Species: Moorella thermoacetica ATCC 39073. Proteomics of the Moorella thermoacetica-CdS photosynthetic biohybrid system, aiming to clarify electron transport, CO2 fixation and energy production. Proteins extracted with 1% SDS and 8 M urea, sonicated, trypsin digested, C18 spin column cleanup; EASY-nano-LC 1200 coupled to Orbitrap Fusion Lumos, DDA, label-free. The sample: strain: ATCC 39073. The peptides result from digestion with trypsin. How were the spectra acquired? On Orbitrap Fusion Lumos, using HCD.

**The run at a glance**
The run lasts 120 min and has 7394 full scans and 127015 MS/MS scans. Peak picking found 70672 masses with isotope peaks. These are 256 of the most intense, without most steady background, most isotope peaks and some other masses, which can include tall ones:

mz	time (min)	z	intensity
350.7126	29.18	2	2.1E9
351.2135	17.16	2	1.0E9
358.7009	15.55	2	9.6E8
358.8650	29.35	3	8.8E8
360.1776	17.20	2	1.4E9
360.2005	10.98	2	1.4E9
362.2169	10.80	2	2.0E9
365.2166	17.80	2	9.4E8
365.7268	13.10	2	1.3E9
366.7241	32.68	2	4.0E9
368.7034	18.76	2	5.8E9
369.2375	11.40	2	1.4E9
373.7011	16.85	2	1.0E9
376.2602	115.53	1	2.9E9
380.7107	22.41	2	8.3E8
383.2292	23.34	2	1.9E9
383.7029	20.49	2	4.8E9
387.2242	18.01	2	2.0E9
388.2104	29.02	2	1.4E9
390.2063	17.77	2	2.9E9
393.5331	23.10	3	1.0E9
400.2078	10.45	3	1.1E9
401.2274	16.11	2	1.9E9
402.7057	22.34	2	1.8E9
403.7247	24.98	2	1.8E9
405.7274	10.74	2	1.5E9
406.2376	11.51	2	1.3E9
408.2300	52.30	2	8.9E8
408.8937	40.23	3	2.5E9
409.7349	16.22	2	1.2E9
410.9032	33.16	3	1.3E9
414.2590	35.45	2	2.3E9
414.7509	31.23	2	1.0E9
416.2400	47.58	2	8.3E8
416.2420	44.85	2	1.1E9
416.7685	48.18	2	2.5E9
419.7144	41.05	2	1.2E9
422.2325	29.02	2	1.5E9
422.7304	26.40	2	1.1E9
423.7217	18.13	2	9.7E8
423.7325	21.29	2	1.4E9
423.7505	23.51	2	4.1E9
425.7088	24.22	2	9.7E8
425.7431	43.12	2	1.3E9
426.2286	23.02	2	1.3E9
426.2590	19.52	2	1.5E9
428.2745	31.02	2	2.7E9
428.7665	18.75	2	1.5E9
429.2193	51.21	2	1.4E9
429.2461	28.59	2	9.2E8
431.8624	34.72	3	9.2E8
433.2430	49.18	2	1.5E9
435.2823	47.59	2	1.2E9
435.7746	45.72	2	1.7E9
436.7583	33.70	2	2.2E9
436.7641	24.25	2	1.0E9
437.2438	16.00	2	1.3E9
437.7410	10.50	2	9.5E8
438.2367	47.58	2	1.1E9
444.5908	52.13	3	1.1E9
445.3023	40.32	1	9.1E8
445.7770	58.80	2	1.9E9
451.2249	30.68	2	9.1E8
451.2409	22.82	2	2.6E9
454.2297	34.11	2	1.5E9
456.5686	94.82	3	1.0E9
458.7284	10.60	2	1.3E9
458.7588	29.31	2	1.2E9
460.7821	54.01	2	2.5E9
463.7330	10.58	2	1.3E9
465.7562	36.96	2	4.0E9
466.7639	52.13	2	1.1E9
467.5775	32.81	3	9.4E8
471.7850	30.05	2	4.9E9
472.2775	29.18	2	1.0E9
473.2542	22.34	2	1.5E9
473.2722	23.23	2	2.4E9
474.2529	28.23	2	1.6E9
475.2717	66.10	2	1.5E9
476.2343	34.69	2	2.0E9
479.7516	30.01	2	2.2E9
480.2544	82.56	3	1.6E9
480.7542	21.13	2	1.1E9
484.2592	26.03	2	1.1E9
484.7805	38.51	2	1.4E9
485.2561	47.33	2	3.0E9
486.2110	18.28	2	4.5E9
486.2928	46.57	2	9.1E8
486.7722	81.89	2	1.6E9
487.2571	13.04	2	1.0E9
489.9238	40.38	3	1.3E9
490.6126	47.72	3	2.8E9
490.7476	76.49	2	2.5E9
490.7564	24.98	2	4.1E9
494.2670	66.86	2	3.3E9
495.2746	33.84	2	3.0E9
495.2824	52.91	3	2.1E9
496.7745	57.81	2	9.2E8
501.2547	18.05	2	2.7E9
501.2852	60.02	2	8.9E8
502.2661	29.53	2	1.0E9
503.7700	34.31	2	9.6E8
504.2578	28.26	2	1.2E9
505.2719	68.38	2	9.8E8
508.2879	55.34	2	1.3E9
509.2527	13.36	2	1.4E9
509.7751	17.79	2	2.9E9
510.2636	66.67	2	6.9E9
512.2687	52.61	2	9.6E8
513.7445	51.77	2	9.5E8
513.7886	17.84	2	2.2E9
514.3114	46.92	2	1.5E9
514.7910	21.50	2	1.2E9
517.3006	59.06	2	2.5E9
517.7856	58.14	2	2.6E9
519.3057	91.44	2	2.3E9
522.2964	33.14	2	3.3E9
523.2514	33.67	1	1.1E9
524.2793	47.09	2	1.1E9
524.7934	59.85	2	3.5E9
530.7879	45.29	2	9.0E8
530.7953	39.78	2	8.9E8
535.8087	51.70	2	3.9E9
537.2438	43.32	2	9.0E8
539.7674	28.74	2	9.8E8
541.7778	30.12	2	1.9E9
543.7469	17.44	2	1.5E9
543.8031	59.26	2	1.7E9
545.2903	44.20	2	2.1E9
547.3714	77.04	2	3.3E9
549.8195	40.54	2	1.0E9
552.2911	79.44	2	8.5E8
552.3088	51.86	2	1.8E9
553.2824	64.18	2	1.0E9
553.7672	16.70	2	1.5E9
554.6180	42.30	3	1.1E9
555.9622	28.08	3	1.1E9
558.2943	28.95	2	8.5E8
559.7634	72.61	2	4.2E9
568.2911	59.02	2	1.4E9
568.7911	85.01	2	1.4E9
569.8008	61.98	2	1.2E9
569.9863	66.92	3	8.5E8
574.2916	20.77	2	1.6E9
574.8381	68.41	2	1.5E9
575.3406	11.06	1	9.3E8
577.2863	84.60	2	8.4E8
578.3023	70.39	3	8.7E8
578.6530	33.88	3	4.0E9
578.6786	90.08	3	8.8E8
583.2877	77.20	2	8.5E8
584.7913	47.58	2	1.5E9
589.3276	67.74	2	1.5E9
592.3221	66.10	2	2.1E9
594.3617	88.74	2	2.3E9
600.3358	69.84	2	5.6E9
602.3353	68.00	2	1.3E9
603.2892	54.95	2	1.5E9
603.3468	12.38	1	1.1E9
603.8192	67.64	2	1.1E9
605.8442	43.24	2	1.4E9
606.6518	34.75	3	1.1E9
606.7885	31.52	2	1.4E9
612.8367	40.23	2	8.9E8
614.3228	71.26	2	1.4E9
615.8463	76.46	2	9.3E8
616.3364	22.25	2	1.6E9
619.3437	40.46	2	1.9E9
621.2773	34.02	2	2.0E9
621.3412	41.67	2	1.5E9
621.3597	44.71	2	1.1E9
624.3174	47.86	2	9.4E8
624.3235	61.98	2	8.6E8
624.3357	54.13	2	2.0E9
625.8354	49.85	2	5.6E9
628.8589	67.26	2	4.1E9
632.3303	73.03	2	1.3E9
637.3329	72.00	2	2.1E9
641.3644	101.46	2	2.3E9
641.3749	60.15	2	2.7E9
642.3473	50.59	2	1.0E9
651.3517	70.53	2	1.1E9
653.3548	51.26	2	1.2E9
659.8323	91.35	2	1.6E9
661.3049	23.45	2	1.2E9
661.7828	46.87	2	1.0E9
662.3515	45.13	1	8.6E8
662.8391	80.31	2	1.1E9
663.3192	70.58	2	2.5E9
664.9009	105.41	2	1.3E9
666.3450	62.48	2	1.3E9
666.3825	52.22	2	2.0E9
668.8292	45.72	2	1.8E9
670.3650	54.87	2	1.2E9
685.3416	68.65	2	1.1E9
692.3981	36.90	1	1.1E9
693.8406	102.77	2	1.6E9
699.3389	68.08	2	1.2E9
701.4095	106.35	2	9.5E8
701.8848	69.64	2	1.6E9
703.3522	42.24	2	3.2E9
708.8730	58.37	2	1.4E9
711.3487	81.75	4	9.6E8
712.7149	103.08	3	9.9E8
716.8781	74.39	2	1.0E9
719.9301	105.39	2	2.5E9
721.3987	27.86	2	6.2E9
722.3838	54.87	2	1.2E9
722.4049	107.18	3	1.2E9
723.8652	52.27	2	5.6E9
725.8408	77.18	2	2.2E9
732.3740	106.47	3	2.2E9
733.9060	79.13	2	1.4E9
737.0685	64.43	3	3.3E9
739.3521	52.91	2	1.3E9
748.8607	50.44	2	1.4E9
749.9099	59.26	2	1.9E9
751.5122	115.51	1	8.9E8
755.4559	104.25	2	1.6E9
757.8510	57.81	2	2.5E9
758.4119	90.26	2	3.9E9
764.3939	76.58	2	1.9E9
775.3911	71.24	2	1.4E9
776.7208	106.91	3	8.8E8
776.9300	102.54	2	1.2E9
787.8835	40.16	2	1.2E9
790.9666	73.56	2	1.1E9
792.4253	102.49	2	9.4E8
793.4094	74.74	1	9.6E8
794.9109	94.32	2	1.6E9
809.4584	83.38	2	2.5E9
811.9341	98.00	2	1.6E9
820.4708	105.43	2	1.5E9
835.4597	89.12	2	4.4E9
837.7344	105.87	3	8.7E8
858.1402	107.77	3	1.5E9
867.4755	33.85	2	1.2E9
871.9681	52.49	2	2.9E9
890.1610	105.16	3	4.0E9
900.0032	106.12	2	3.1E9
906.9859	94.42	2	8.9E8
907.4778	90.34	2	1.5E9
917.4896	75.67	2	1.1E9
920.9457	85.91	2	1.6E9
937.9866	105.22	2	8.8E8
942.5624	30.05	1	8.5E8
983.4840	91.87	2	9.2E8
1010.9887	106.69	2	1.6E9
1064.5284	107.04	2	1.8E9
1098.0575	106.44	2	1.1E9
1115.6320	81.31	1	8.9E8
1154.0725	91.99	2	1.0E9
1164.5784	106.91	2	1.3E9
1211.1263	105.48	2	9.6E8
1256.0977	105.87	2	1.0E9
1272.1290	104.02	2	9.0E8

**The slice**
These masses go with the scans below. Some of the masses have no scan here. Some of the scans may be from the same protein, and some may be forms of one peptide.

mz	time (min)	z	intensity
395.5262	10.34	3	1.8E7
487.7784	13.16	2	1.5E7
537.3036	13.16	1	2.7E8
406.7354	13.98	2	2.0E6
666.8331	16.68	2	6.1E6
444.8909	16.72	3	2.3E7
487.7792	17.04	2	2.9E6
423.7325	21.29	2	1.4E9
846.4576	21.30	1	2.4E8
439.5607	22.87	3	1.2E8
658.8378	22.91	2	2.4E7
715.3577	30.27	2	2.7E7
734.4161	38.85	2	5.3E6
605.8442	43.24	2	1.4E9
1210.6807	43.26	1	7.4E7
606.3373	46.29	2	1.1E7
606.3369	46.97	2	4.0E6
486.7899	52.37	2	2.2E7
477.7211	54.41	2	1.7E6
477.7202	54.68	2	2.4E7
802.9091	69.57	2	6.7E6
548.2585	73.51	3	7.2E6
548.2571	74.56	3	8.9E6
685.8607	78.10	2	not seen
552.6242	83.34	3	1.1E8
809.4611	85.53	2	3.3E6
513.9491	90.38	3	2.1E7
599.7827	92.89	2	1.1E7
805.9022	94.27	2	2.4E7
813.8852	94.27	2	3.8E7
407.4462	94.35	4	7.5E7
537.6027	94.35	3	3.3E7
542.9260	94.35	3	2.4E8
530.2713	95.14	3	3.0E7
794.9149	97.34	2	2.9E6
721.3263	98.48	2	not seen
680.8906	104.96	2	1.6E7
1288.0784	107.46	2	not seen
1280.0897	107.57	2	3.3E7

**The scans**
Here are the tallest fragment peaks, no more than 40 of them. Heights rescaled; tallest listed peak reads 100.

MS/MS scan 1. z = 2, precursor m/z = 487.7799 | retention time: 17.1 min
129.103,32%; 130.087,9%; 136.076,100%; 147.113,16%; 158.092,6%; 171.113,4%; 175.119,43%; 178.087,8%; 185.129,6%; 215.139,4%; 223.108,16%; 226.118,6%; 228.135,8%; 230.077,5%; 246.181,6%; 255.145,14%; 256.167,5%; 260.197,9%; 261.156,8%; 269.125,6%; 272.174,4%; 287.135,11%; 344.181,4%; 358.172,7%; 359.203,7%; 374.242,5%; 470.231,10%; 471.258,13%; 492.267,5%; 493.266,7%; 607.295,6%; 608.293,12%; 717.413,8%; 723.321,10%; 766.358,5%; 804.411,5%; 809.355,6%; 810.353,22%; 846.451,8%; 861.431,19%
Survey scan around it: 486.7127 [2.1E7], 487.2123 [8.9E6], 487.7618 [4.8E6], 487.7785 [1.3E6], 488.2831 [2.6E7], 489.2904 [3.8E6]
Peaks accounted for: y1-18 (129.103) | y1-17 (130.087) | y1 (147.113) | y2 (261.156) | y3 (374.242) | y6 (717.413) | y7 (846.451)
Sequences that fit:
1) KETLEINK, 0.85

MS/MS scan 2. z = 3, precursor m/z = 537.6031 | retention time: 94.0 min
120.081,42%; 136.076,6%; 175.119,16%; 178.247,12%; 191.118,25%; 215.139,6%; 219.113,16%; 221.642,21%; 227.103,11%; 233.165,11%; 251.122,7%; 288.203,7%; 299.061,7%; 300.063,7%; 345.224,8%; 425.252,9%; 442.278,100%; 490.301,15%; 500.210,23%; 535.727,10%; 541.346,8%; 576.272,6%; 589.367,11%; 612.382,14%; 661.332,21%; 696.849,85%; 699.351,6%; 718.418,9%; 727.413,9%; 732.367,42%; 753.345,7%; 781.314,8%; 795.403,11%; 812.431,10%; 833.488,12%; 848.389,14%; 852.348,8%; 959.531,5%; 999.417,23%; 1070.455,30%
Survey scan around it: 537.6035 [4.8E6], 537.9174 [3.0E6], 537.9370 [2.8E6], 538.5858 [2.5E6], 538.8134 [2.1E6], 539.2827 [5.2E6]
Peaks accounted for: imm. F (120.081) | y1 (175.119) | a2 (191.118) | b2 (219.113) | y4^2 (221.642) | y2 (288.203) | y3 (345.224) | y4-17 (425.252) | y4 (442.278) | y5 (541.346) | y11^2 (576.272) | y6 (612.382) | y13^2 (661.332) | y14^2 (696.849) | y7 (727.413) | y15^2 (732.367) | b10 (999.417) | b11 (1070.455)
Sequences that fit:
1) FAAGLAEAMDAVPGIR + a sodium ion in place of a proton (+21.982 Da) (site open), 0.90

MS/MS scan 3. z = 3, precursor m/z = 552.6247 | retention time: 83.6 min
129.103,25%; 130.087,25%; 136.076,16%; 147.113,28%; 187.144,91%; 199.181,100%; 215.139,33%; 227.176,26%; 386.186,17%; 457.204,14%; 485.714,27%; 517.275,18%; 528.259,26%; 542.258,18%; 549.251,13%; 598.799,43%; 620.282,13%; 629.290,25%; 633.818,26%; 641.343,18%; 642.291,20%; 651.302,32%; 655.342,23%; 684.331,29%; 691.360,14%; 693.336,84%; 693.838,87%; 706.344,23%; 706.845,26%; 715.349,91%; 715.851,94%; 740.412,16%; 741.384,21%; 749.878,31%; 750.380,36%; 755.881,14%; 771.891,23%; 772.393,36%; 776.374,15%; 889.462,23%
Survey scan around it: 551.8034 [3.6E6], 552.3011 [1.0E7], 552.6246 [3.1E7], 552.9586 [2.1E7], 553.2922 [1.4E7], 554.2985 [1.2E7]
Peaks accounted for: y1-18 (129.103) | y1-17 (130.087) | imm. Y (136.076) | y1 (147.113) | a2 (199.181) | b2 (227.176) | y12^2 (633.818) | y13-18^2 (706.344) | y13-18^2 13C (706.845) | y13^2 (715.349) | y13^2 13C (715.851) | y14^2 (771.891) | y14^2 13C (772.393)
Sequences that fit:
1) IIYGTTPEGILLAEK plus a calcium ion in place of two protons (+37.947 Da), site not determined, 0.40

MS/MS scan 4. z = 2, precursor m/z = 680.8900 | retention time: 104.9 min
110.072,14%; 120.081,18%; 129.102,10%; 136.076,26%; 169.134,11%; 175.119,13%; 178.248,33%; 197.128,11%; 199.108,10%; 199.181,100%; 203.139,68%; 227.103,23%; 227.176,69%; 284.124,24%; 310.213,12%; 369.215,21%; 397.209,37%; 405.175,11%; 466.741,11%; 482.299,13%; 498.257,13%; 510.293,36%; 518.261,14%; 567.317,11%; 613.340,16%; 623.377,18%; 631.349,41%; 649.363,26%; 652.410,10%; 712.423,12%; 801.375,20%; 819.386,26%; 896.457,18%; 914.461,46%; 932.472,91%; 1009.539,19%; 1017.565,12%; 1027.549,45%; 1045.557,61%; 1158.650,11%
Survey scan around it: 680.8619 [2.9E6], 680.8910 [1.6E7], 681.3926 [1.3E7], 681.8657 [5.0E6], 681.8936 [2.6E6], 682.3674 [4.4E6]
Peaks accounted for: imm. Y (136.076) | int. TP (199.108) | a2 (199.181) | y2 (203.139) | int. PE (227.103) | b2 (227.176) | int. PEG (284.124) | int. PEGI (397.209) | int. PEGIL (510.293) | int. PEGILL (623.377) | b6-18 (631.349) | y7 (712.423) | b9-18 (914.461) | b9 (932.472) | a10 (1017.565) | b10-18 (1027.549) | b10 (1045.557) | b11 (1158.650)
Sequences that fit:
1) IIYGTTPEGILLA, 0.90

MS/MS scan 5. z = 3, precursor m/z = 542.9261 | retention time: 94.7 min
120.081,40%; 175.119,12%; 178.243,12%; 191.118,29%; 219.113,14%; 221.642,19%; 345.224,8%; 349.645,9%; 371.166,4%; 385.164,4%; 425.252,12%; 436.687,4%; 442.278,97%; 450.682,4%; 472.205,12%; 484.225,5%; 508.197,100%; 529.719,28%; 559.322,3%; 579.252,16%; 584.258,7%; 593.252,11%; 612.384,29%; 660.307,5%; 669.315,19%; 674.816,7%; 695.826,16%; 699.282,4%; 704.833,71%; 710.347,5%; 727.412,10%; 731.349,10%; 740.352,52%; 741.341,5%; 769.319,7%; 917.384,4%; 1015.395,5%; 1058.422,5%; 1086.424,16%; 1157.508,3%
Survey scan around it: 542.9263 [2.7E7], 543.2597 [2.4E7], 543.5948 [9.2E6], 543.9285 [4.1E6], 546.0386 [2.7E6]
Compared with scan 2, the neutral mass is about 15.97 Da heavier. Recurring here: scan 2's b2, y1, y3, y4, y4^2, y6 and y7. Shifted by that mass, divided by the ion's charge: scan 2's b10 to 1015.395, b11 to 1086.424, y11^2 to 584.258, y13^2 to 669.315, y14^2 to 704.833.
Peaks accounted for: imm. F (120.081) | y1 (175.119) | a2 (191.118) | b2 (219.113) | y4^2 (221.642) | y3 (345.224) | y4-17 (425.252) | y4 (442.278) | y11^2 (584.258) | y6 (612.384) | y13-18^2 (660.307) | y13^2 (669.315) | y14-18^2 (695.826) | y14^2 (704.833) | y7 (727.412) | y15-18^2 (731.349) | y15^2 (740.352) | b8 (769.319) | b10 (1015.395) | b11 (1086.424)
Sequences that fit:
1) FAAGLAEAMDAVPGIR with a calcium ion in place of two protons (+37.947 Da); the site is not settled, 0.90

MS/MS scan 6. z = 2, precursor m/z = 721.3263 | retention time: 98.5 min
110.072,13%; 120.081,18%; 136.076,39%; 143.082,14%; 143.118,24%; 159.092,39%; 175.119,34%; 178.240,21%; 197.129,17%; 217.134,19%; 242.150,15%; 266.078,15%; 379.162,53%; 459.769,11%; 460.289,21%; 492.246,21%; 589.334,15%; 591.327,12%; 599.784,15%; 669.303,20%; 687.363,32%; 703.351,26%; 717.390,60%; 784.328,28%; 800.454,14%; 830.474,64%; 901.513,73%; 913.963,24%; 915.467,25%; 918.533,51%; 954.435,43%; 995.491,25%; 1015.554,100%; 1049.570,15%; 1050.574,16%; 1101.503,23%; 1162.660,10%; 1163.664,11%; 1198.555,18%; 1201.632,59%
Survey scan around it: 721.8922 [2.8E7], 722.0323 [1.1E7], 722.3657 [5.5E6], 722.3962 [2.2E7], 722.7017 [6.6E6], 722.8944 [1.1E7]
Peaks accounted for: imm. F (120.081) | y1 (175.119) | y10^2 (599.784) | y5 (669.303) | y6 (784.328) | y8 (954.435) | y9 (1101.503) | y10 (1198.555)
Sequences that fit:
1) ENPFGIDFSEMR, 0.99

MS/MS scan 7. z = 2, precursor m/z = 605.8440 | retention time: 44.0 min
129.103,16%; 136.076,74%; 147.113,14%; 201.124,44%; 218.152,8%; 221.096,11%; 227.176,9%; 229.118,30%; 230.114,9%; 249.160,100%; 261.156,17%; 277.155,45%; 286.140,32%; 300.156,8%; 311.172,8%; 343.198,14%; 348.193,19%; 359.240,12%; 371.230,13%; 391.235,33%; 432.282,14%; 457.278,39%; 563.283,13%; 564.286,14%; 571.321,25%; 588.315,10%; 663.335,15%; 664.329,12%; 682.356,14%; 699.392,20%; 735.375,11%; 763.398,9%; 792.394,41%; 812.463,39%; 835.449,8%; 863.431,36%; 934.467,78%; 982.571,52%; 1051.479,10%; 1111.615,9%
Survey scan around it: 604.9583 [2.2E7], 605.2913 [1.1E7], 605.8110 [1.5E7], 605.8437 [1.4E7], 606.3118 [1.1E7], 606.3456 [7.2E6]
Peaks accounted for: y1-18 (129.103) | y1 (147.113) | a2 (201.124) | b2 (229.118) | y2 (261.156) | b3 (286.140) | int. EGL (300.156) | int. NPV (311.172) | y3-17 (343.198) | y4 (457.278) | y5 (571.321) | y6-17 (682.356) | y7 (812.463) | y9 (982.571) | y10 (1111.615)
Sequences that fit:
1) VEGLLQNPVNK, 0.99
Likely interfering peptide: YLAAGMGDTIAK/2 at m/z 605.81, with y2 (218.152) | b2 (277.155) | b3 (348.193) | y4 (432.282) | y7 (735.375) | y8 (792.394) | y9 (863.431) | y10 (934.467)

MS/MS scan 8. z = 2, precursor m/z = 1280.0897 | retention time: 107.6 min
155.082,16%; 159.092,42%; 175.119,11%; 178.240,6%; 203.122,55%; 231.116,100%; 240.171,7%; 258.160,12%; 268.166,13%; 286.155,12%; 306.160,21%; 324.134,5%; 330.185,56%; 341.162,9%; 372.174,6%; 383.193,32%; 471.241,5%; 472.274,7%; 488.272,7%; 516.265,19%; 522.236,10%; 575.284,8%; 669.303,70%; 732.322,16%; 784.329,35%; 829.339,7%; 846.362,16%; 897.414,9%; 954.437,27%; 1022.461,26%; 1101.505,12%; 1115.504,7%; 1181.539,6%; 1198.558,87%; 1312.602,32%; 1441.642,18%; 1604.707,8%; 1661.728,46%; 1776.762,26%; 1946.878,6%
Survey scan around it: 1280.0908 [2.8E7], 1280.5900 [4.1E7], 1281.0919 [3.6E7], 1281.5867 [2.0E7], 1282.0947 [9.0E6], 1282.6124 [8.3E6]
Relative to scan 6, the neutral mass is about 1117.53 Da heavier. The peaks in common include scan 6's y1, y5, y6, y8, y9 and y10.
Peaks accounted for: int. PG (155.082) | imm. W (159.092) | y1 (175.119) | a2 (203.122) | b2 (231.116) | int. VW-28 (258.160) | int. PGI (268.166) | int. VW (286.155) | y2 (306.160) | b3 (330.185) | int. WPG (341.162) | int. PGID (383.193) | a4 (488.272) | b4 (516.265) | y4 (522.236) | y5 (669.303) | y6 (784.329) | y7 (897.414) | y8 (954.437) | y18^2 (1022.461) | y9 (1101.505) | y19^2 (1115.504) | y10-17 (1181.539) | y10 (1198.558) | y11 (1312.602) | y12 (1441.642) | y13 (1604.707) | y14 (1661.728) | y15 (1776.762) | y17 (1946.878)
Sequences that fit:
1) MVVWPGIDGYENPFGIDFSEMR, 0.99

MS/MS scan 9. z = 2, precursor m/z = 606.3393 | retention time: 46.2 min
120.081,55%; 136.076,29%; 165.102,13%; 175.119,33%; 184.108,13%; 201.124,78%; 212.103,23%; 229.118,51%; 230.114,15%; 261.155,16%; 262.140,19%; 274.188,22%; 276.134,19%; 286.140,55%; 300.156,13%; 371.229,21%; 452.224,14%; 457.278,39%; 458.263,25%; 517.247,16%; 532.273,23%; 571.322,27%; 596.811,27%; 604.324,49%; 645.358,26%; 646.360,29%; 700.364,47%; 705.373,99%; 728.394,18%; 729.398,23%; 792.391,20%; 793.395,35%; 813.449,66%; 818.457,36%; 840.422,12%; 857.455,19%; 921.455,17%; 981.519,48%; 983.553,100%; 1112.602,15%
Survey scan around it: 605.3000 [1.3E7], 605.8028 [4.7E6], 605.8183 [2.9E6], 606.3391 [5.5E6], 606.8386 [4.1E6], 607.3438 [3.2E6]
Relative to scan 7, this peptide measures about 0.99 Da heavier. Shared peaks include that scan's b2, b3, y2, y4 and y5. Moved by the same mass: that scan's y7 to 813.449, y9 to 983.553, y10 to 1112.602.
Peaks accounted for: a2 (201.124) | b2 (229.118) | y2 (261.155) | b3 (286.140) | int. EGL (300.156) | y4 (457.278) | y5 (571.322) | y6 (700.364) | y7 (813.449) | y9 (983.553) | y10 (1112.602)
Sequences that fit:
1) VEGLLQ[Deamidated]NPVNK, 0.90
2) VEGLLQN[Deamidated]PVNK, 0.05
Same sequence; the site is what is uncertain.

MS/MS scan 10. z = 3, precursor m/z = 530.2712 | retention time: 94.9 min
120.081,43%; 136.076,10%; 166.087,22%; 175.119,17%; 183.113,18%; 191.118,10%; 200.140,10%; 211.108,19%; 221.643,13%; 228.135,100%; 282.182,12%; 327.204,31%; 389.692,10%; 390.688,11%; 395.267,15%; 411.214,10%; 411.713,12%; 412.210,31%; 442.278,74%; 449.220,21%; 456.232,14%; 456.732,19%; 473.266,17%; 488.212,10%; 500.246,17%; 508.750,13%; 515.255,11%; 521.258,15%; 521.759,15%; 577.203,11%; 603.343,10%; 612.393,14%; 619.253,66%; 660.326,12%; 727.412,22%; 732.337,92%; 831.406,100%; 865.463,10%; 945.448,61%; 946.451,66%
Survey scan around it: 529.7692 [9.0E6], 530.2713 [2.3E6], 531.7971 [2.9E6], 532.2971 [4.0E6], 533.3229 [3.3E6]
Compared with scan 2, this peptide measures about 22.00 Da lighter. The peaks in common include scan 2's y1, y4, y4^2 and y7.
Peaks accounted for: imm. F (120.081) | y1 (175.119) | a2 (191.118) | y4^2 (221.643) | y4 (442.278) | y9-17^2 (456.732) | y10-17^2 (521.258) | y10-17^2 13C (521.759) | y7 (727.412)
Sequences that fit:
1) FAAGLAEAMDAVPGIR, 0.80

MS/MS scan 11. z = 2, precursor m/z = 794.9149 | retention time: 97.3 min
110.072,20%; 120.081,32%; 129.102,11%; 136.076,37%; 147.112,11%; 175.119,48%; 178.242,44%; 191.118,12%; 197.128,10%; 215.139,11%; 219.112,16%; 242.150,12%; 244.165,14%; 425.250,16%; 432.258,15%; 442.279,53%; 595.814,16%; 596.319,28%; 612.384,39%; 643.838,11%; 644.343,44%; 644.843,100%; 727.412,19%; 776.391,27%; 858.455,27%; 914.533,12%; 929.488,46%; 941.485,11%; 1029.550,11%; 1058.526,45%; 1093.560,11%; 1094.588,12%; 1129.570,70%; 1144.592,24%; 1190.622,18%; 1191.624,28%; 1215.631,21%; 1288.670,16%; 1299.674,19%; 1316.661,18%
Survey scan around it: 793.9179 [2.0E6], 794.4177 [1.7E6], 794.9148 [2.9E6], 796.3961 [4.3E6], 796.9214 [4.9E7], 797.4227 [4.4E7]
Relative to scan 2, the neutral mass is about 21.97 Da lighter. Shared peaks include that scan's b2, y1, y4, y6 and y7.
Peaks accounted for: imm. F (120.081) | y1 (175.119) | a2 (191.118) | int. VP (197.128) | b2 (219.112) | int. AGL (242.150) | y4-17 (425.250) | y4 (442.279) | y6 (612.384) | y7 (727.412) | y8 (858.455) | y9 (929.488) | y10 (1058.526) | y11 (1129.570) | y13 (1299.674)
Sequences that fit:
1) FAAGLAEAMDAVPGIR, 0.99

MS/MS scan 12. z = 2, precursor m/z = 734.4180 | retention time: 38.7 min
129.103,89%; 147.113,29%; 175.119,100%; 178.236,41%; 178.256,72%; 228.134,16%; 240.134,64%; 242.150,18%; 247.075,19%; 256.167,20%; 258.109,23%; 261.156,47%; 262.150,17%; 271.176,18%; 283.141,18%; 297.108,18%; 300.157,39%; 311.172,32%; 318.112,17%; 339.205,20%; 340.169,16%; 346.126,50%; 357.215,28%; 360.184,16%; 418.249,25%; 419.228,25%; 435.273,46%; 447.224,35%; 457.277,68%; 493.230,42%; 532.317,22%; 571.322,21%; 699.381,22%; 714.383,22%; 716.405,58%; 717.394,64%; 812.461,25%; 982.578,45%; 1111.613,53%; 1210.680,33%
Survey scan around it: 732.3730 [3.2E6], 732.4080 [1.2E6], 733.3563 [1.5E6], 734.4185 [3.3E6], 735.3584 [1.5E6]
Against scan 7, the neutral mass is about 257.15 Da heavier. Recurring here: that scan's y1, y2, y4, y5, y7, y9 and y10.
Peaks accounted for: y1-18 (129.103) | y1 (147.113) | b2-18 (240.134) | y2 (261.156) | int. EGL (300.157) | int. NPV (311.172) | b3-18 (339.205) | b3 (357.215) | y4 (457.277) | y5 (571.322) | y6 (699.381) | y7 (812.461) | y9 (982.578) | y10 (1111.613) | y11 (1210.680)
Sequences that fit:
1) EKVEGLLQNPVNK, 0.90

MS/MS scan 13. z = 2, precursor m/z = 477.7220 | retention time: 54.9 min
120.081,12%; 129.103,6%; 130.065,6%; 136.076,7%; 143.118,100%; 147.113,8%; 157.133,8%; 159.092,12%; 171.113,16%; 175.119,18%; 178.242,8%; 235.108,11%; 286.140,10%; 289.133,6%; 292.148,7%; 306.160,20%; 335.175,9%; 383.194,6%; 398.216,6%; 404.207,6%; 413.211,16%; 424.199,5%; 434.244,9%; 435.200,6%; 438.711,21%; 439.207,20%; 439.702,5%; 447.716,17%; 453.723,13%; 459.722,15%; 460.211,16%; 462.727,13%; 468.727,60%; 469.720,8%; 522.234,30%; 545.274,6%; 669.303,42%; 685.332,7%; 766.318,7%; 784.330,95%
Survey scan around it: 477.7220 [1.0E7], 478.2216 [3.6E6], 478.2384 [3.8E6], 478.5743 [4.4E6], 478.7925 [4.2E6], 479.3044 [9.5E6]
Against scan 6, the neutral mass is about 487.21 Da lighter. Shared peaks include that scan's y1, y5 and y6.
Peaks accounted for: imm. F (120.081) | a2 (143.118) | b2 (171.113) | y1 (175.119) | int. FS (235.108) | b3 (286.140) | y2-17 (289.133) | y2 (306.160) | y3 (435.200) | y4 (522.234) | y5 (669.303) | y6-18 (766.318) | y6 (784.330)
Sequences that fit:
1) GIDFSEMR, 0.99

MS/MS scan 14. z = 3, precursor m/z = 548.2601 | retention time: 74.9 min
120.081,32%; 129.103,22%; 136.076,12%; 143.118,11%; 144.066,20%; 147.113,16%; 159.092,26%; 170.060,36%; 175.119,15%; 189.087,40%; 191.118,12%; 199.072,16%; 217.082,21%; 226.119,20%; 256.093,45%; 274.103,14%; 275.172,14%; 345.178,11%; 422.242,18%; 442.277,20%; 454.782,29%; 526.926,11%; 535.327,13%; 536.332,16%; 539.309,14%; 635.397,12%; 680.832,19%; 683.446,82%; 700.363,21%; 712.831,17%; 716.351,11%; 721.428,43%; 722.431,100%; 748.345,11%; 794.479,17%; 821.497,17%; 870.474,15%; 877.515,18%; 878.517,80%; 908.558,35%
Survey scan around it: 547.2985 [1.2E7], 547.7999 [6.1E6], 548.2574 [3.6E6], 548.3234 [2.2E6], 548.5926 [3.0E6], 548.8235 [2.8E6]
Peaks accounted for: imm. F (120.081) | y1 (175.119) | a2 (191.118) | y4 (442.277) | p-64^3 (526.926) | y14-64^2 (680.832) | y14^2 (712.831) | y15-64^2 (716.351) | y15^2 (748.345)
Sequences that fit:
1) FAAGLAEAM[Oxidation]DAVPGIR with a potassium ion in place of a proton (+37.956 Da); the site is not settled, 0.35

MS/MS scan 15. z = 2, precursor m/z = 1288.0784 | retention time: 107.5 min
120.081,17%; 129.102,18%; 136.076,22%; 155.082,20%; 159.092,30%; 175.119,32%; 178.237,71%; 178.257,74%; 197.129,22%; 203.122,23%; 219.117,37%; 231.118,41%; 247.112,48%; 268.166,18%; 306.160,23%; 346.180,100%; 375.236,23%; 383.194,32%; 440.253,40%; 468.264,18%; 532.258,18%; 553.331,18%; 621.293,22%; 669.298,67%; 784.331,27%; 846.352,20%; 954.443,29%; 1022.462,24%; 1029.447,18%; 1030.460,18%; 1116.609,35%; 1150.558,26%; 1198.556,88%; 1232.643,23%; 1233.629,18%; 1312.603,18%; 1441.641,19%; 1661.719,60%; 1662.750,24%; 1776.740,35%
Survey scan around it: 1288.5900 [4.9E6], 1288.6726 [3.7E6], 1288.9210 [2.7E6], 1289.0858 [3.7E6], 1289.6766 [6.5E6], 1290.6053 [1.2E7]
Relative to scan 8, this peptide measures about 15.98 Da heavier. The peaks in common include scan 8's y6, y8, y10, y11, y12, y14, y15 and y18^2.
Peaks accounted for: imm. F (120.081) | imm. Y (136.076) | int. PG (155.082) | imm. W (159.092) | y1 (175.119) | a2 (219.117) | b2 (247.112) | int. PGI (268.166) | y2 (306.160) | b3 (346.180) | int. PGID (383.194) | b4-64 (468.264) | b4 (532.258) | y5 (669.298) | y6 (784.331) | y8 (954.443) | y18^2 (1022.462) | y10 (1198.556) | y11 (1312.603) | y12 (1441.641) | y14 (1661.719) | y15 (1776.740)
Sequences that fit:
1) M[Oxidation]VVWPGIDGYENPFGIDFSEMR, 0.90

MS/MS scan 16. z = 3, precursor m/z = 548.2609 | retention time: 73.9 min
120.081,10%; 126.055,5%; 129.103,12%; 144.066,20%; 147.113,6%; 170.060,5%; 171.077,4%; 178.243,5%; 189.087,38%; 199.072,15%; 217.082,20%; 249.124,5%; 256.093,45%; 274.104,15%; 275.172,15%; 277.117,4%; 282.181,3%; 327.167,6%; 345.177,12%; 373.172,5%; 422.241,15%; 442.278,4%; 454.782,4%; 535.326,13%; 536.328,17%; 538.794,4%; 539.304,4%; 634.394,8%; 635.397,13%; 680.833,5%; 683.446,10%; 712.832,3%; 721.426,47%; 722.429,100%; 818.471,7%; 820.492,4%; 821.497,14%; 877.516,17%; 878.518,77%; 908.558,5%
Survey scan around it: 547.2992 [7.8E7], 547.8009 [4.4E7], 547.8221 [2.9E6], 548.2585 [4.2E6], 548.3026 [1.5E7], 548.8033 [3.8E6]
Peaks accounted for: no assignments
Sequences that fit: unidentified

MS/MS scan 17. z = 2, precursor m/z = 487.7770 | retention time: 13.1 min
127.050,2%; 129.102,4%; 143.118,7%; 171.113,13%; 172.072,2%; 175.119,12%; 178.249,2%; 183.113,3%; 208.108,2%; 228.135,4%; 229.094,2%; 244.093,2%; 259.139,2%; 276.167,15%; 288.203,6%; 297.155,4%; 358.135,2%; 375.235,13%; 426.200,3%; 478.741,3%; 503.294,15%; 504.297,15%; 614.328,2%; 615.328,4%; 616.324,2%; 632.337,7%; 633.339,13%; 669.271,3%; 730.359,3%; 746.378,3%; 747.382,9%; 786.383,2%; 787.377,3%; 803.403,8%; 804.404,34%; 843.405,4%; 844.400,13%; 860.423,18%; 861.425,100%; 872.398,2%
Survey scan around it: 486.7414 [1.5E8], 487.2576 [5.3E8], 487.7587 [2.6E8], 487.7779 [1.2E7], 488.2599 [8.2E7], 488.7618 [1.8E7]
Peaks accounted for: y1-18 (129.102)
Sequences that fit:
1) KETLEINK, 0.50
2) KEGRSLER, 0.05
More than one sequence is compatible with the scan.

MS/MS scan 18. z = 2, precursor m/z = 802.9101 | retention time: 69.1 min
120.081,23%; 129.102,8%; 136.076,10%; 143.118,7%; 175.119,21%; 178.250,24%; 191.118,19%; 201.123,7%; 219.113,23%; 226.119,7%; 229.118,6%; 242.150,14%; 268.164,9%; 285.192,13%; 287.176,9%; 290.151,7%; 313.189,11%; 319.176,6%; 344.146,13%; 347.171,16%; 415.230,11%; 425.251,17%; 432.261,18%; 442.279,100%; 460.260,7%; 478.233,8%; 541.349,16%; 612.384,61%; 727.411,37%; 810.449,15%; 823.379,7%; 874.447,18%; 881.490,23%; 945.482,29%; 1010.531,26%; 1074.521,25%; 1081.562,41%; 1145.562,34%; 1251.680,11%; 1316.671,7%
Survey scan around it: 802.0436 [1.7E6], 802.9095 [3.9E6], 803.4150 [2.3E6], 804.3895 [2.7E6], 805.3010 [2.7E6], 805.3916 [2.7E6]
Compared with scan 11, this peptide measures about 15.99 Da heavier. Recurring here: that scan's b2, y1, y4, y6 and y7. Moved by the same mass: that scan's y8 to 874.447, y9 to 945.482, y10 to 1074.521, y11 to 1145.562.
Peaks accounted for: imm. F (120.081) | y1 (175.119) | a2 (191.118) | b2 (219.113) | int. AGL (242.150) | int. AVP (268.164) | b3 (290.151) | int. AAGL (313.189) | a4 (319.176) | b4 (347.171) | y4-17 (425.251) | a5 (432.261) | y4 (442.279) | b5 (460.260) | y5 (541.349) | y6 (612.384) | y7 (727.411) | y8-64 (810.449) | y8 (874.447) | y9-64 (881.490) | y9 (945.482) | y10-64 (1010.531) | y10 (1074.521) | y11-64 (1081.562) | y11 (1145.562) | y13-64 (1251.680)
Sequences that fit:
1) FAAGLAEAM[Oxidation]DAVPGIR, 0.99

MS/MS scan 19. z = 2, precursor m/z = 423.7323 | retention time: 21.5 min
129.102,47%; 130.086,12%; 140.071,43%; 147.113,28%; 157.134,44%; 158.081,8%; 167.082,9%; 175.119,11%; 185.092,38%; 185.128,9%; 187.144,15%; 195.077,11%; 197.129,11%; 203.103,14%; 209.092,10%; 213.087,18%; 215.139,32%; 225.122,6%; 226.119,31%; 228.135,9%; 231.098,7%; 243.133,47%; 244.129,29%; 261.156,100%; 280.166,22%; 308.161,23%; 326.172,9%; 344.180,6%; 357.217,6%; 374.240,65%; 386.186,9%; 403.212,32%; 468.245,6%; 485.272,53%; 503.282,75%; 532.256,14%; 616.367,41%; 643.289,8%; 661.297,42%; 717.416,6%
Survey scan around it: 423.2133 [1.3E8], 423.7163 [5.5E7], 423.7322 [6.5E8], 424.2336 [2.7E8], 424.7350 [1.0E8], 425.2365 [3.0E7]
Relative to scan 1, this peptide measures about 128.10 Da lighter. Shared peaks include scan 1's y1, y2, y3 and y6.
Peaks accounted for: y1-18 (129.102) | y1-17 (130.086) | y1 (147.113) | int. TL-28 (187.144) | int. TL-18 (197.129) | a2 (203.103) | b2-18 (213.087) | int. TL (215.139) | int. LE-18 (225.122) | int. IN (228.135) | b2 (231.098) | int. LE (243.133) | y2-17 (244.129) | y2 (261.156) | b3-18 (326.172) | b3 (344.180) | y3-17 (357.217) | y3 (374.240) | y4-18 (485.272) | y4 (503.282) | y5 (616.367) | y6 (717.416)
Sequences that fit:
1) ETLEINK, 0.99

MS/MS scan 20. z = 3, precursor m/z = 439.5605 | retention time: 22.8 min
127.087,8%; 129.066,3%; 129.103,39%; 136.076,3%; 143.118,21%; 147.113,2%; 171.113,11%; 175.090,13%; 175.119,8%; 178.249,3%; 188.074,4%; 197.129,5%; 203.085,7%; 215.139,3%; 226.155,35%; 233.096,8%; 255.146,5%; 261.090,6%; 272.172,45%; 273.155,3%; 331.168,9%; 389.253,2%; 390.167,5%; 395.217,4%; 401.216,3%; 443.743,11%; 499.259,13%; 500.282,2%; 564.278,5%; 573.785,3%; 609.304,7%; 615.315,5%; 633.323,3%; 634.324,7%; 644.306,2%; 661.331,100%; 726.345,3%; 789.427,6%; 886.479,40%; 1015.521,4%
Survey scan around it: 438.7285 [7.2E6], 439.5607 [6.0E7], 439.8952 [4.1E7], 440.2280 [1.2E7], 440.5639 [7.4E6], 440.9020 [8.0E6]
Peaks accounted for: imm. Y (136.076) | a2 (143.118) | b2 (171.113) | int. AM-28 (175.090) | y1 (175.119) | int. AM (203.085) | int. PK (226.155) | int. ME-28 (233.096) | y2-17 (255.146) | int. ME (261.090) | y2 (272.172) | y5^2 (331.168) | int. PYE (390.167) | y6^2 (395.217) | y3 (401.216) | y7^2 (443.743) | y8-18^2 (499.259) | y4 (564.278) | y9^2 (573.785) | y10^2 (609.304) | int. PKPYE (615.315) | y5-17 (644.306) | y5 (661.331) | y6 (789.427) | y7 (886.479) | y8 (1015.521)
Sequences that fit:
1) VAMEPKPYEPR, 0.99

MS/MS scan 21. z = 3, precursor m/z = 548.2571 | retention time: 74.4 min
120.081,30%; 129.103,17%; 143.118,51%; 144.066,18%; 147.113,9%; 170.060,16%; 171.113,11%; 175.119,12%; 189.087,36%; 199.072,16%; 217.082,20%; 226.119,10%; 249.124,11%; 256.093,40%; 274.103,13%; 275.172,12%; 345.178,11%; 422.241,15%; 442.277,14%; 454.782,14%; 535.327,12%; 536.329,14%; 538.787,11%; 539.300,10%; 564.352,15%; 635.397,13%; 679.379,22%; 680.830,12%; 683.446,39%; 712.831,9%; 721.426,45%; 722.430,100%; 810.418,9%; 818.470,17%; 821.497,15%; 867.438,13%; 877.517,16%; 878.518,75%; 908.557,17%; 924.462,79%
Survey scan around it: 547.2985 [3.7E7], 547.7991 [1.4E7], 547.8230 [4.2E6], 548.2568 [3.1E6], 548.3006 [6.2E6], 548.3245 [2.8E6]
Peaks accounted for: no assignments
Sequences that fit: no confident match

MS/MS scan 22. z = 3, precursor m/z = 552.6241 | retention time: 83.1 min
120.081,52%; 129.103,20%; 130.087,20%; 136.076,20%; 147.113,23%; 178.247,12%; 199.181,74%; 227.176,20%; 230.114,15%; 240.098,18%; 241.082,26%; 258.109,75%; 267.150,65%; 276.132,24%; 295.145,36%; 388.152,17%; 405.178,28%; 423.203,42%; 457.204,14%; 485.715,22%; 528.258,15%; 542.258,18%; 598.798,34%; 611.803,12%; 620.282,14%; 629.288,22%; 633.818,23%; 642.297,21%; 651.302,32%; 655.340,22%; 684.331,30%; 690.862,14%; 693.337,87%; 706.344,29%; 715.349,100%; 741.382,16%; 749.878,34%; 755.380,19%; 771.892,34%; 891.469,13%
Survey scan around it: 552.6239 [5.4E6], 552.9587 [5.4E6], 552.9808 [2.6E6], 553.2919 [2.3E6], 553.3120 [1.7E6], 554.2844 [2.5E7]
Peaks accounted for: y1-18 (129.103) | y1-17 (130.087) | imm. Y (136.076) | y1 (147.113) | a2 (199.181) | b2 (227.176) | y12^2 (633.818) | y13-18^2 (706.344) | y13^2 (715.349) | y14^2 (771.892)
Sequences that fit:
1) IIYGTTPEGILLAEK plus a calcium ion in place of two protons (+37.947 Da), site not determined, 0.40

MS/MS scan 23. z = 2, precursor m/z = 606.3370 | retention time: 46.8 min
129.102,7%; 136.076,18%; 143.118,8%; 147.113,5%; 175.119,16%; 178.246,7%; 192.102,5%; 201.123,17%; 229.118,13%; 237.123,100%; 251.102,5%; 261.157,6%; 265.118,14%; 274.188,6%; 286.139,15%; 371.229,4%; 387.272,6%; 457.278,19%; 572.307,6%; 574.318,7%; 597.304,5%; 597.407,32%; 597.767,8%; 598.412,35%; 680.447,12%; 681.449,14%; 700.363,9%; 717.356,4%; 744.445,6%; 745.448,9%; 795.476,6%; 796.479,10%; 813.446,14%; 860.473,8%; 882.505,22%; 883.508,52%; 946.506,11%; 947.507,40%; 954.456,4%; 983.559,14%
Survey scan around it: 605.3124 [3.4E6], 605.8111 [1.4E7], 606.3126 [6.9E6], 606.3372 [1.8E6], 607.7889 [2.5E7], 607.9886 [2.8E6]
The same precursor as scan 9. A modification may sit on another residue here, which would move the fragments between the two sites. Shared peaks include scan 9's b2, b3, y2, y4, y6, y7 and y9.
Peaks accounted for: y1-18 (129.102) | y1 (147.113) | a2 (201.123) | b2 (229.118) | y2 (261.157) | b3 (286.139) | y4 (457.278) | y5 (572.307) | y6 (700.363) | y7 (813.446) | y9 (983.559)
Sequences that fit:
1) VEGLLQN[Deamidated]PVNK, 0.95

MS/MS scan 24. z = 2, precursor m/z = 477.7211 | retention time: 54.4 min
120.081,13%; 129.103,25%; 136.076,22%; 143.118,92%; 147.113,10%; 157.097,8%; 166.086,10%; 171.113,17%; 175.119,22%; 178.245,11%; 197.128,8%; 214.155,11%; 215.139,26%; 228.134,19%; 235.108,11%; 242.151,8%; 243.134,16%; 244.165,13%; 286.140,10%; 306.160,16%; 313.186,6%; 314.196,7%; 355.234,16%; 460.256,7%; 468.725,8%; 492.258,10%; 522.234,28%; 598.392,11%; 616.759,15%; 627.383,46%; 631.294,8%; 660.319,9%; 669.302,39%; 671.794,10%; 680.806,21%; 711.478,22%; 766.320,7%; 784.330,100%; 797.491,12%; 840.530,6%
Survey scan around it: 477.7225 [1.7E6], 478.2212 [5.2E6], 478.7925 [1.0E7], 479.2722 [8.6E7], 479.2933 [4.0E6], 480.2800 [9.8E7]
Same precursor as scan 13 and at about the same time. The peaks in common include that scan's b2, b3, y1, y2, y4, y5 and y6.
Peaks accounted for: imm. F (120.081) | a2 (143.118) | b2 (171.113) | y1 (175.119) | int. FS (235.108) | b3 (286.140) | y2 (306.160) | y4 (522.234) | y5 (669.302) | y6-18 (766.320) | y6 (784.330)
Sequences that fit:
1) GIDFSEMR, 0.99

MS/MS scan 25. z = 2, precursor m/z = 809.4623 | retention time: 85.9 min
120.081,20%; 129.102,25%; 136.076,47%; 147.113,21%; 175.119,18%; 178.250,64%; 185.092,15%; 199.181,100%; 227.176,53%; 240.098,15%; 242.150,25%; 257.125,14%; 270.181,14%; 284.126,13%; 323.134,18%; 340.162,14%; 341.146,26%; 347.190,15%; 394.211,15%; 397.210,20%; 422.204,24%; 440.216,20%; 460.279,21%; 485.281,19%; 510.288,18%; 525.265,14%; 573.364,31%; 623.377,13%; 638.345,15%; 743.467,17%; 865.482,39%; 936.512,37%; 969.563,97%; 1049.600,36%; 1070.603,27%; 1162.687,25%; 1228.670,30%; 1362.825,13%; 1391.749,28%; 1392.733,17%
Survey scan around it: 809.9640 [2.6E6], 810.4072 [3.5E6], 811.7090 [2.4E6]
Against scan 4, the neutral mass is about 257.14 Da heavier. Shared peaks include scan 4's b2. Moved by the same mass: that scan's y2 to 460.279 (y4 here), y7 to 969.563 (y9 here).
Peaks accounted for: y1-18 (129.102) | imm. Y (136.076) | y1 (147.113) | a2 (199.181) | b2 (227.176) | int. PEG (284.126) | y3 (347.190) | int. PEGI (397.210) | y4 (460.279) | y9^2 (485.281) | y5 (573.364) | int. PEGILL (623.377) | y7 (743.467) | y9 (969.563) | y10 (1070.603) | y12 (1228.670) | y13 (1391.749)
Sequences that fit:
1) IIYGTTPEGILLAEK, 0.99
Likely interfering peptide: QQTVILAGGLLNYTK/2 at m/z 809.96, with b2 (257.125) | y4 (525.265) | y8 (865.482) | y9 (936.512) | y10 (1049.600) | y11 (1162.687)

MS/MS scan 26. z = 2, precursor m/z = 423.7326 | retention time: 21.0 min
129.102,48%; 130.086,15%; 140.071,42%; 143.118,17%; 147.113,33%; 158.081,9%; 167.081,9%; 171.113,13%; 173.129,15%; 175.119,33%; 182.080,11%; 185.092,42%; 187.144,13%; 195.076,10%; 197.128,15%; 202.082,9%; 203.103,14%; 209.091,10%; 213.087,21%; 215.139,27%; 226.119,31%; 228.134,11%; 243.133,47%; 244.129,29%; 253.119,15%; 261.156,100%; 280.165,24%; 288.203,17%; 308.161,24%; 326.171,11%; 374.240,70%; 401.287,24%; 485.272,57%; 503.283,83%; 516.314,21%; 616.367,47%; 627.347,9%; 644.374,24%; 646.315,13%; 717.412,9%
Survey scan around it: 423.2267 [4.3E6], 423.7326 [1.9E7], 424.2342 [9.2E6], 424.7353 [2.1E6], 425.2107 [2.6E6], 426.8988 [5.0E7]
Same precursor as scan 19 and at about the same time. The peaks in common include that scan's y1, y2, y3, y4, y5 and y6.
Peaks accounted for: y1-18 (129.102) | y1-17 (130.086) | y1 (147.113) | int. TL-28 (187.144) | int. TL-18 (197.128) | a2 (203.103) | b2-18 (213.087) | int. TL (215.139) | int. IN (228.134) | int. LE (243.133) | y2-17 (244.129) | y2 (261.156) | b3-18 (326.171) | y3 (374.240) | y4-18 (485.272) | y4 (503.283) | y5 (616.367) | y6 (717.412)
Sequences that fit:
1) ETLEINK, 0.99

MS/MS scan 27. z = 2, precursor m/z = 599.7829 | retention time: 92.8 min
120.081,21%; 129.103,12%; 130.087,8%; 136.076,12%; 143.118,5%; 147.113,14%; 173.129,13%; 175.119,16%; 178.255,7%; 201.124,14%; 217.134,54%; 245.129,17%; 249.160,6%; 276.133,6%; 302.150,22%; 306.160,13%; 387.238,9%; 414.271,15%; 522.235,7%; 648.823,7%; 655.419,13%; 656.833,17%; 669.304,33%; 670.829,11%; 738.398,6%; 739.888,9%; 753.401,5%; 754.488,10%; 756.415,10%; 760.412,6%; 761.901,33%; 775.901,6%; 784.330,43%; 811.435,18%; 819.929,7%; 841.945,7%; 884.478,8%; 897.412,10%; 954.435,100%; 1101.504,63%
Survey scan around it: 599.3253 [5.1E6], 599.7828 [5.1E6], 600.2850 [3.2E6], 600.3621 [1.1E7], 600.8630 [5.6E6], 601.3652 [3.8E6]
Compared with scan 6, the neutral mass is about 243.09 Da lighter. Recurring here: scan 6's y1, y5, y6, y8 and y9.
Peaks accounted for: imm. F (120.081) | y1 (175.119) | a2 (217.134) | b2 (245.129) | b3 (302.150) | y2 (306.160) | y4 (522.235) | y5 (669.304) | y6 (784.330) | y7 (897.412) | y8 (954.435) | y9 (1101.504)
Sequences that fit:
1) PFGIDFSEMR, 0.99

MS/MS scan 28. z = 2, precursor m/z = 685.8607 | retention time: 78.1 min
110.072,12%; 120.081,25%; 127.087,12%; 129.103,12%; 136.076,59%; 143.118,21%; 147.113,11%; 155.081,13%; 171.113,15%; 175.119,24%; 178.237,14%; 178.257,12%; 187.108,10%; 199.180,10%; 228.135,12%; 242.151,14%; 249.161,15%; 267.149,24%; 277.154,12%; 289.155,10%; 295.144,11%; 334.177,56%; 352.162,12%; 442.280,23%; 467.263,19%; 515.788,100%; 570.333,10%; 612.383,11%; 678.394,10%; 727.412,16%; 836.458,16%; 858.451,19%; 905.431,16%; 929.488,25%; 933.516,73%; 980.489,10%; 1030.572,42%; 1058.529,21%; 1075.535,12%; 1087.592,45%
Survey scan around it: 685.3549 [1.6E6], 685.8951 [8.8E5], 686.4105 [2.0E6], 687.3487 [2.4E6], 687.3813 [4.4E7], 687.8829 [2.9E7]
Against scan 11, the neutral mass is about 218.11 Da lighter. Recurring here: that scan's y1, y4, y6, y7, y8, y9 and y10.
Peaks accounted for: y1 (175.119) | b3 (242.151) | y4 (442.280) | y6 (612.383) | y7 (727.412) | y8 (858.451) | y9 (929.488) | y10 (1058.529)
Sequences that fit:
1) AGLAEAMDAVPGIR, 0.99

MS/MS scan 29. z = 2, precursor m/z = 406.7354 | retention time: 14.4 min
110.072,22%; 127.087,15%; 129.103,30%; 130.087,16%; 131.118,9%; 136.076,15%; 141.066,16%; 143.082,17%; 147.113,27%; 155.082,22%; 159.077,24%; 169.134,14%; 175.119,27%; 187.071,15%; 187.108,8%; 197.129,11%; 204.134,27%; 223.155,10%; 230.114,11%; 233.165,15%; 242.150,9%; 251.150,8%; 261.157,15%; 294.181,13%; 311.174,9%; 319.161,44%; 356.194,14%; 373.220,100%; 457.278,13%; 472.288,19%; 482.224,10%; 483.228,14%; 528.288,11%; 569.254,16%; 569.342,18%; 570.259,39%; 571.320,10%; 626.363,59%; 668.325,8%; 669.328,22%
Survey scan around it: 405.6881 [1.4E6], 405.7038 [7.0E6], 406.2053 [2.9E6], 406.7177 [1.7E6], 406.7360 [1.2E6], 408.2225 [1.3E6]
Peaks accounted for: no assignments
Sequences that fit: no peptide assigned

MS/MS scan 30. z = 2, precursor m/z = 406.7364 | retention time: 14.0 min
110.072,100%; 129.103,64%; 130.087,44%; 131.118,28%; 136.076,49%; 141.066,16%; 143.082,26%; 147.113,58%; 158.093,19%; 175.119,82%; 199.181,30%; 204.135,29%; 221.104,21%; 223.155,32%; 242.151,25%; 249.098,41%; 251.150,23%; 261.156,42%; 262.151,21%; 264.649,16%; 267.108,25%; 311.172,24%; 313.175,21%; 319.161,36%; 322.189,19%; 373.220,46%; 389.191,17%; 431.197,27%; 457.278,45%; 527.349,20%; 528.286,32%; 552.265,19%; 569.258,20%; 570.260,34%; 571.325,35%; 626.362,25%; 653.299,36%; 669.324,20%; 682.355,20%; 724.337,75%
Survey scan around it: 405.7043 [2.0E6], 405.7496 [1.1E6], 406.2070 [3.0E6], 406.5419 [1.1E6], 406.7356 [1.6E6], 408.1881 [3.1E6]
Relative to scan 7, the neutral mass is about 398.22 Da lighter. The peaks in common include scan 7's y1, y2, y4 and y5.
Peaks accounted for: y1-18 (129.103) | y1-17 (130.087) | y1 (147.113) | b2 (242.151) | y2 (261.156) | y4 (457.278) | y5 (571.325) | y6-17 (682.355)
Sequences that fit:
1) LQNPVNK, 0.95

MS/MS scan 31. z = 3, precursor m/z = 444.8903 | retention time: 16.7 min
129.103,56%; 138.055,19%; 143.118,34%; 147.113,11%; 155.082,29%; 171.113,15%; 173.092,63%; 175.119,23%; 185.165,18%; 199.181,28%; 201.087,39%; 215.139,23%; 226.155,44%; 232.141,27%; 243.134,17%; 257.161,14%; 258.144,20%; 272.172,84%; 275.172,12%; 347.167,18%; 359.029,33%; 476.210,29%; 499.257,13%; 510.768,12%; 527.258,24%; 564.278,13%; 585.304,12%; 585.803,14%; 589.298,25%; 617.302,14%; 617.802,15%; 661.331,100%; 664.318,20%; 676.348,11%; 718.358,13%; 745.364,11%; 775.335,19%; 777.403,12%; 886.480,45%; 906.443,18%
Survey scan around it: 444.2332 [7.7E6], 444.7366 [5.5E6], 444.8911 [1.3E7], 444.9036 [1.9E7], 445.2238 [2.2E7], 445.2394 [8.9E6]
Compared with scan 20, the neutral mass is about 15.99 Da heavier. The peaks in common include that scan's b2, y1, y2, y4, y5 and y7. Shifted by that mass, divided by the ion's charge: scan 20's y10^2 to 617.302.
Peaks accounted for: a2 (143.118) | b2 (171.113) | y1 (175.119) | y2 (272.172) | y8-18^2 (499.257) | y4 (564.278) | y10-64^2 (585.304) | y10-64^2 13C (585.803) | y10^2 (617.302) | y10^2 13C (617.802) | y5 (661.331) | y7 (886.480)
Sequences that fit:
1) VAM[Oxidation]EPKPYEPR, 0.90

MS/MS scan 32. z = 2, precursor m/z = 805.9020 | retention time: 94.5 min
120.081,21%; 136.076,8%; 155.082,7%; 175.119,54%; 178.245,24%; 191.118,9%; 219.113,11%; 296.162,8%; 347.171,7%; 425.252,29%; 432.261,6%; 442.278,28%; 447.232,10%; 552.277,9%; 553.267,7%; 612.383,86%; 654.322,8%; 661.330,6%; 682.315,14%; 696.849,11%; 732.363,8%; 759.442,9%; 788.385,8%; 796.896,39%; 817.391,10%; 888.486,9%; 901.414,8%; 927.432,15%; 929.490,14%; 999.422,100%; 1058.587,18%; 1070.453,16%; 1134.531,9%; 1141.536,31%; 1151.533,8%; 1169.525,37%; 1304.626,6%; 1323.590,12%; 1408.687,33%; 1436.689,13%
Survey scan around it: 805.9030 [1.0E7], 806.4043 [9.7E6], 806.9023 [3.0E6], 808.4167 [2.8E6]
The same neutral mass as scan 2, at another charge and at about the same time. Recurring here: scan 2's b10, b11, y1, y4, y6, y13^2, y14^2 and y15^2.
Peaks accounted for: imm. F (120.081) | int. PG (155.082) | y1 (175.119) | a2 (191.118) | b2 (219.113) | b4 (347.171) | y4-17 (425.252) | y4 (442.278) | y6 (612.383) | a7 (654.322) | y13^2 (661.330) | b7 (682.315) | y14^2 (696.849) | y15^2 (732.363) | p-18^2 (796.896) | y9 (929.490) | b10 (999.422) | b11 (1070.453) | y11-17 (1134.531) | a12 (1141.536) | y11 (1151.533) | b12 (1169.525) | y13-17 (1304.626) | b14 (1323.590) | a15 (1408.687) | b15 (1436.689)
Sequences that fit:
1) FAAGLAEAMDAVPGIR and a sodium ion in place of a proton (+21.982 Da), position not fixed by the fragments, 0.90

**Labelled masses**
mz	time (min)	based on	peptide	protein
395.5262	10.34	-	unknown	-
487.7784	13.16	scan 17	KETLEINK (uncertain)	Xylose isomerase (Q2RGW7), if the peptide is right
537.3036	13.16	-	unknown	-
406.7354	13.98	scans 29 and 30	LQNPVNK	Xylose isomerase (Q2RGW7)
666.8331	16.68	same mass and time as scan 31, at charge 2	VAM[Oxidation]EPKPYEPR	Xylose isomerase (Q2RGW7)
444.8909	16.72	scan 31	VAM[Oxidation]EPKPYEPR	Xylose isomerase (Q2RGW7)
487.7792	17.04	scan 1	KETLEINK	Xylose isomerase (Q2RGW7)
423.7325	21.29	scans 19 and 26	ETLEINK	Xylose isomerase (Q2RGW7)
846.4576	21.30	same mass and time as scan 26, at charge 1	ETLEINK	Xylose isomerase (Q2RGW7)
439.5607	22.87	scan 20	VAMEPKPYEPR	Xylose isomerase (Q2RGW7)
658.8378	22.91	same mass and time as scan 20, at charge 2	VAMEPKPYEPR	Xylose isomerase (Q2RGW7)
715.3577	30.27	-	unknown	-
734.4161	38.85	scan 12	EKVEGLLQNPVNK	Xylose isomerase (Q2RGW7)
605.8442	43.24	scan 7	VEGLLQNPVNK	Xylose isomerase (Q2RGW7)
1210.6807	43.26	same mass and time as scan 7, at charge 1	VEGLLQNPVNK	Xylose isomerase (Q2RGW7)
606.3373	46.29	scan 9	VEGLLQ[Deamidated]NPVNK (site uncertain)	Xylose isomerase (Q2RGW7)
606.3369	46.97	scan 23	VEGLLQN[Deamidated]PVNK	Xylose isomerase (Q2RGW7)
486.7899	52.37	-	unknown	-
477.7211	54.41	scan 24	GIDFSEMR	Xylose isomerase (Q2RGW7)
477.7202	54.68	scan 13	GIDFSEMR	Xylose isomerase (Q2RGW7)
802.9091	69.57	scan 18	FAAGLAEAM[Oxidation]DAVPGIR	Xylose isomerase (Q2RGW7)
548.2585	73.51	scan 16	unknown	-
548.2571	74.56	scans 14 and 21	FAAGLAEAM[Oxidation]DAVPGIR plus a potassium ion in place of a proton (+37.956 Da), site not determined (only a guess)	Xylose isomerase (Q2RGW7), if the peptide is right
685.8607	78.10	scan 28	AGLAEAMDAVPGIR	Xylose isomerase (Q2RGW7)
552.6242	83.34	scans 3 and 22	IIYGTTPEGILLAEK and a calcium ion in place of two protons (+37.947 Da), position not fixed by the fragments (only a guess)	Xylose isomerase (Q2RGW7), if the peptide is right
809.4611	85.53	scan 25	IIYGTTPEGILLAEK	Xylose isomerase (Q2RGW7)
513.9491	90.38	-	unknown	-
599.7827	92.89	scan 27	PFGIDFSEMR	Xylose isomerase (Q2RGW7)
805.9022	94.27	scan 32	FAAGLAEAMDAVPGIR and a sodium ion in place of a proton (+21.982 Da), position not fixed by the fragments	Xylose isomerase (Q2RGW7)
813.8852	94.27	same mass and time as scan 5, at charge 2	FAAGLAEAMDAVPGIR, carrying a calcium ion in place of two protons (+37.947 Da) at an undetermined site	Xylose isomerase (Q2RGW7)
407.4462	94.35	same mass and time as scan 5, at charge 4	FAAGLAEAMDAVPGIR and a calcium ion in place of two protons (+37.947 Da), position not fixed by the fragments	Xylose isomerase (Q2RGW7)
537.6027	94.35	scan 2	FAAGLAEAMDAVPGIR with a sodium ion in place of a proton (+21.982 Da); the site is not settled	Xylose isomerase (Q2RGW7)
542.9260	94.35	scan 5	FAAGLAEAMDAVPGIR plus a calcium ion in place of two protons (+37.947 Da), site not determined	Xylose isomerase (Q2RGW7)
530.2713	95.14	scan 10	FAAGLAEAMDAVPGIR (uncertain)	Xylose isomerase (Q2RGW7), if the peptide is right
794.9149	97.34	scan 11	FAAGLAEAMDAVPGIR	Xylose isomerase (Q2RGW7)
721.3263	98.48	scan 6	ENPFGIDFSEMR	Xylose isomerase (Q2RGW7)
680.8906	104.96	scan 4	IIYGTTPEGILLA	Xylose isomerase (Q2RGW7)
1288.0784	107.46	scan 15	M[Oxidation]VVWPGIDGYENPFGIDFSEMR	Xylose isomerase (Q2RGW7)
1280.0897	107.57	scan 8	MVVWPGIDGYENPFGIDFSEMR	Xylose isomerase (Q2RGW7)

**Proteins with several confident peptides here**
- Scans 1, 2, 4, 5, 6, 7, 8, 9, 11, 12, 13, 15, 18, 19, 20, 23, 24, 25, 26, 27, 28, 30, 31 and 32: 14 peptides of Xylose isomerase (Moth_2026, Q2RGW7). These scans cover residues 132-139, 146-167, 170-196 and 199-224 of its 380 residues. Scans 3, 10, 14, 17 and 22 may belong here too.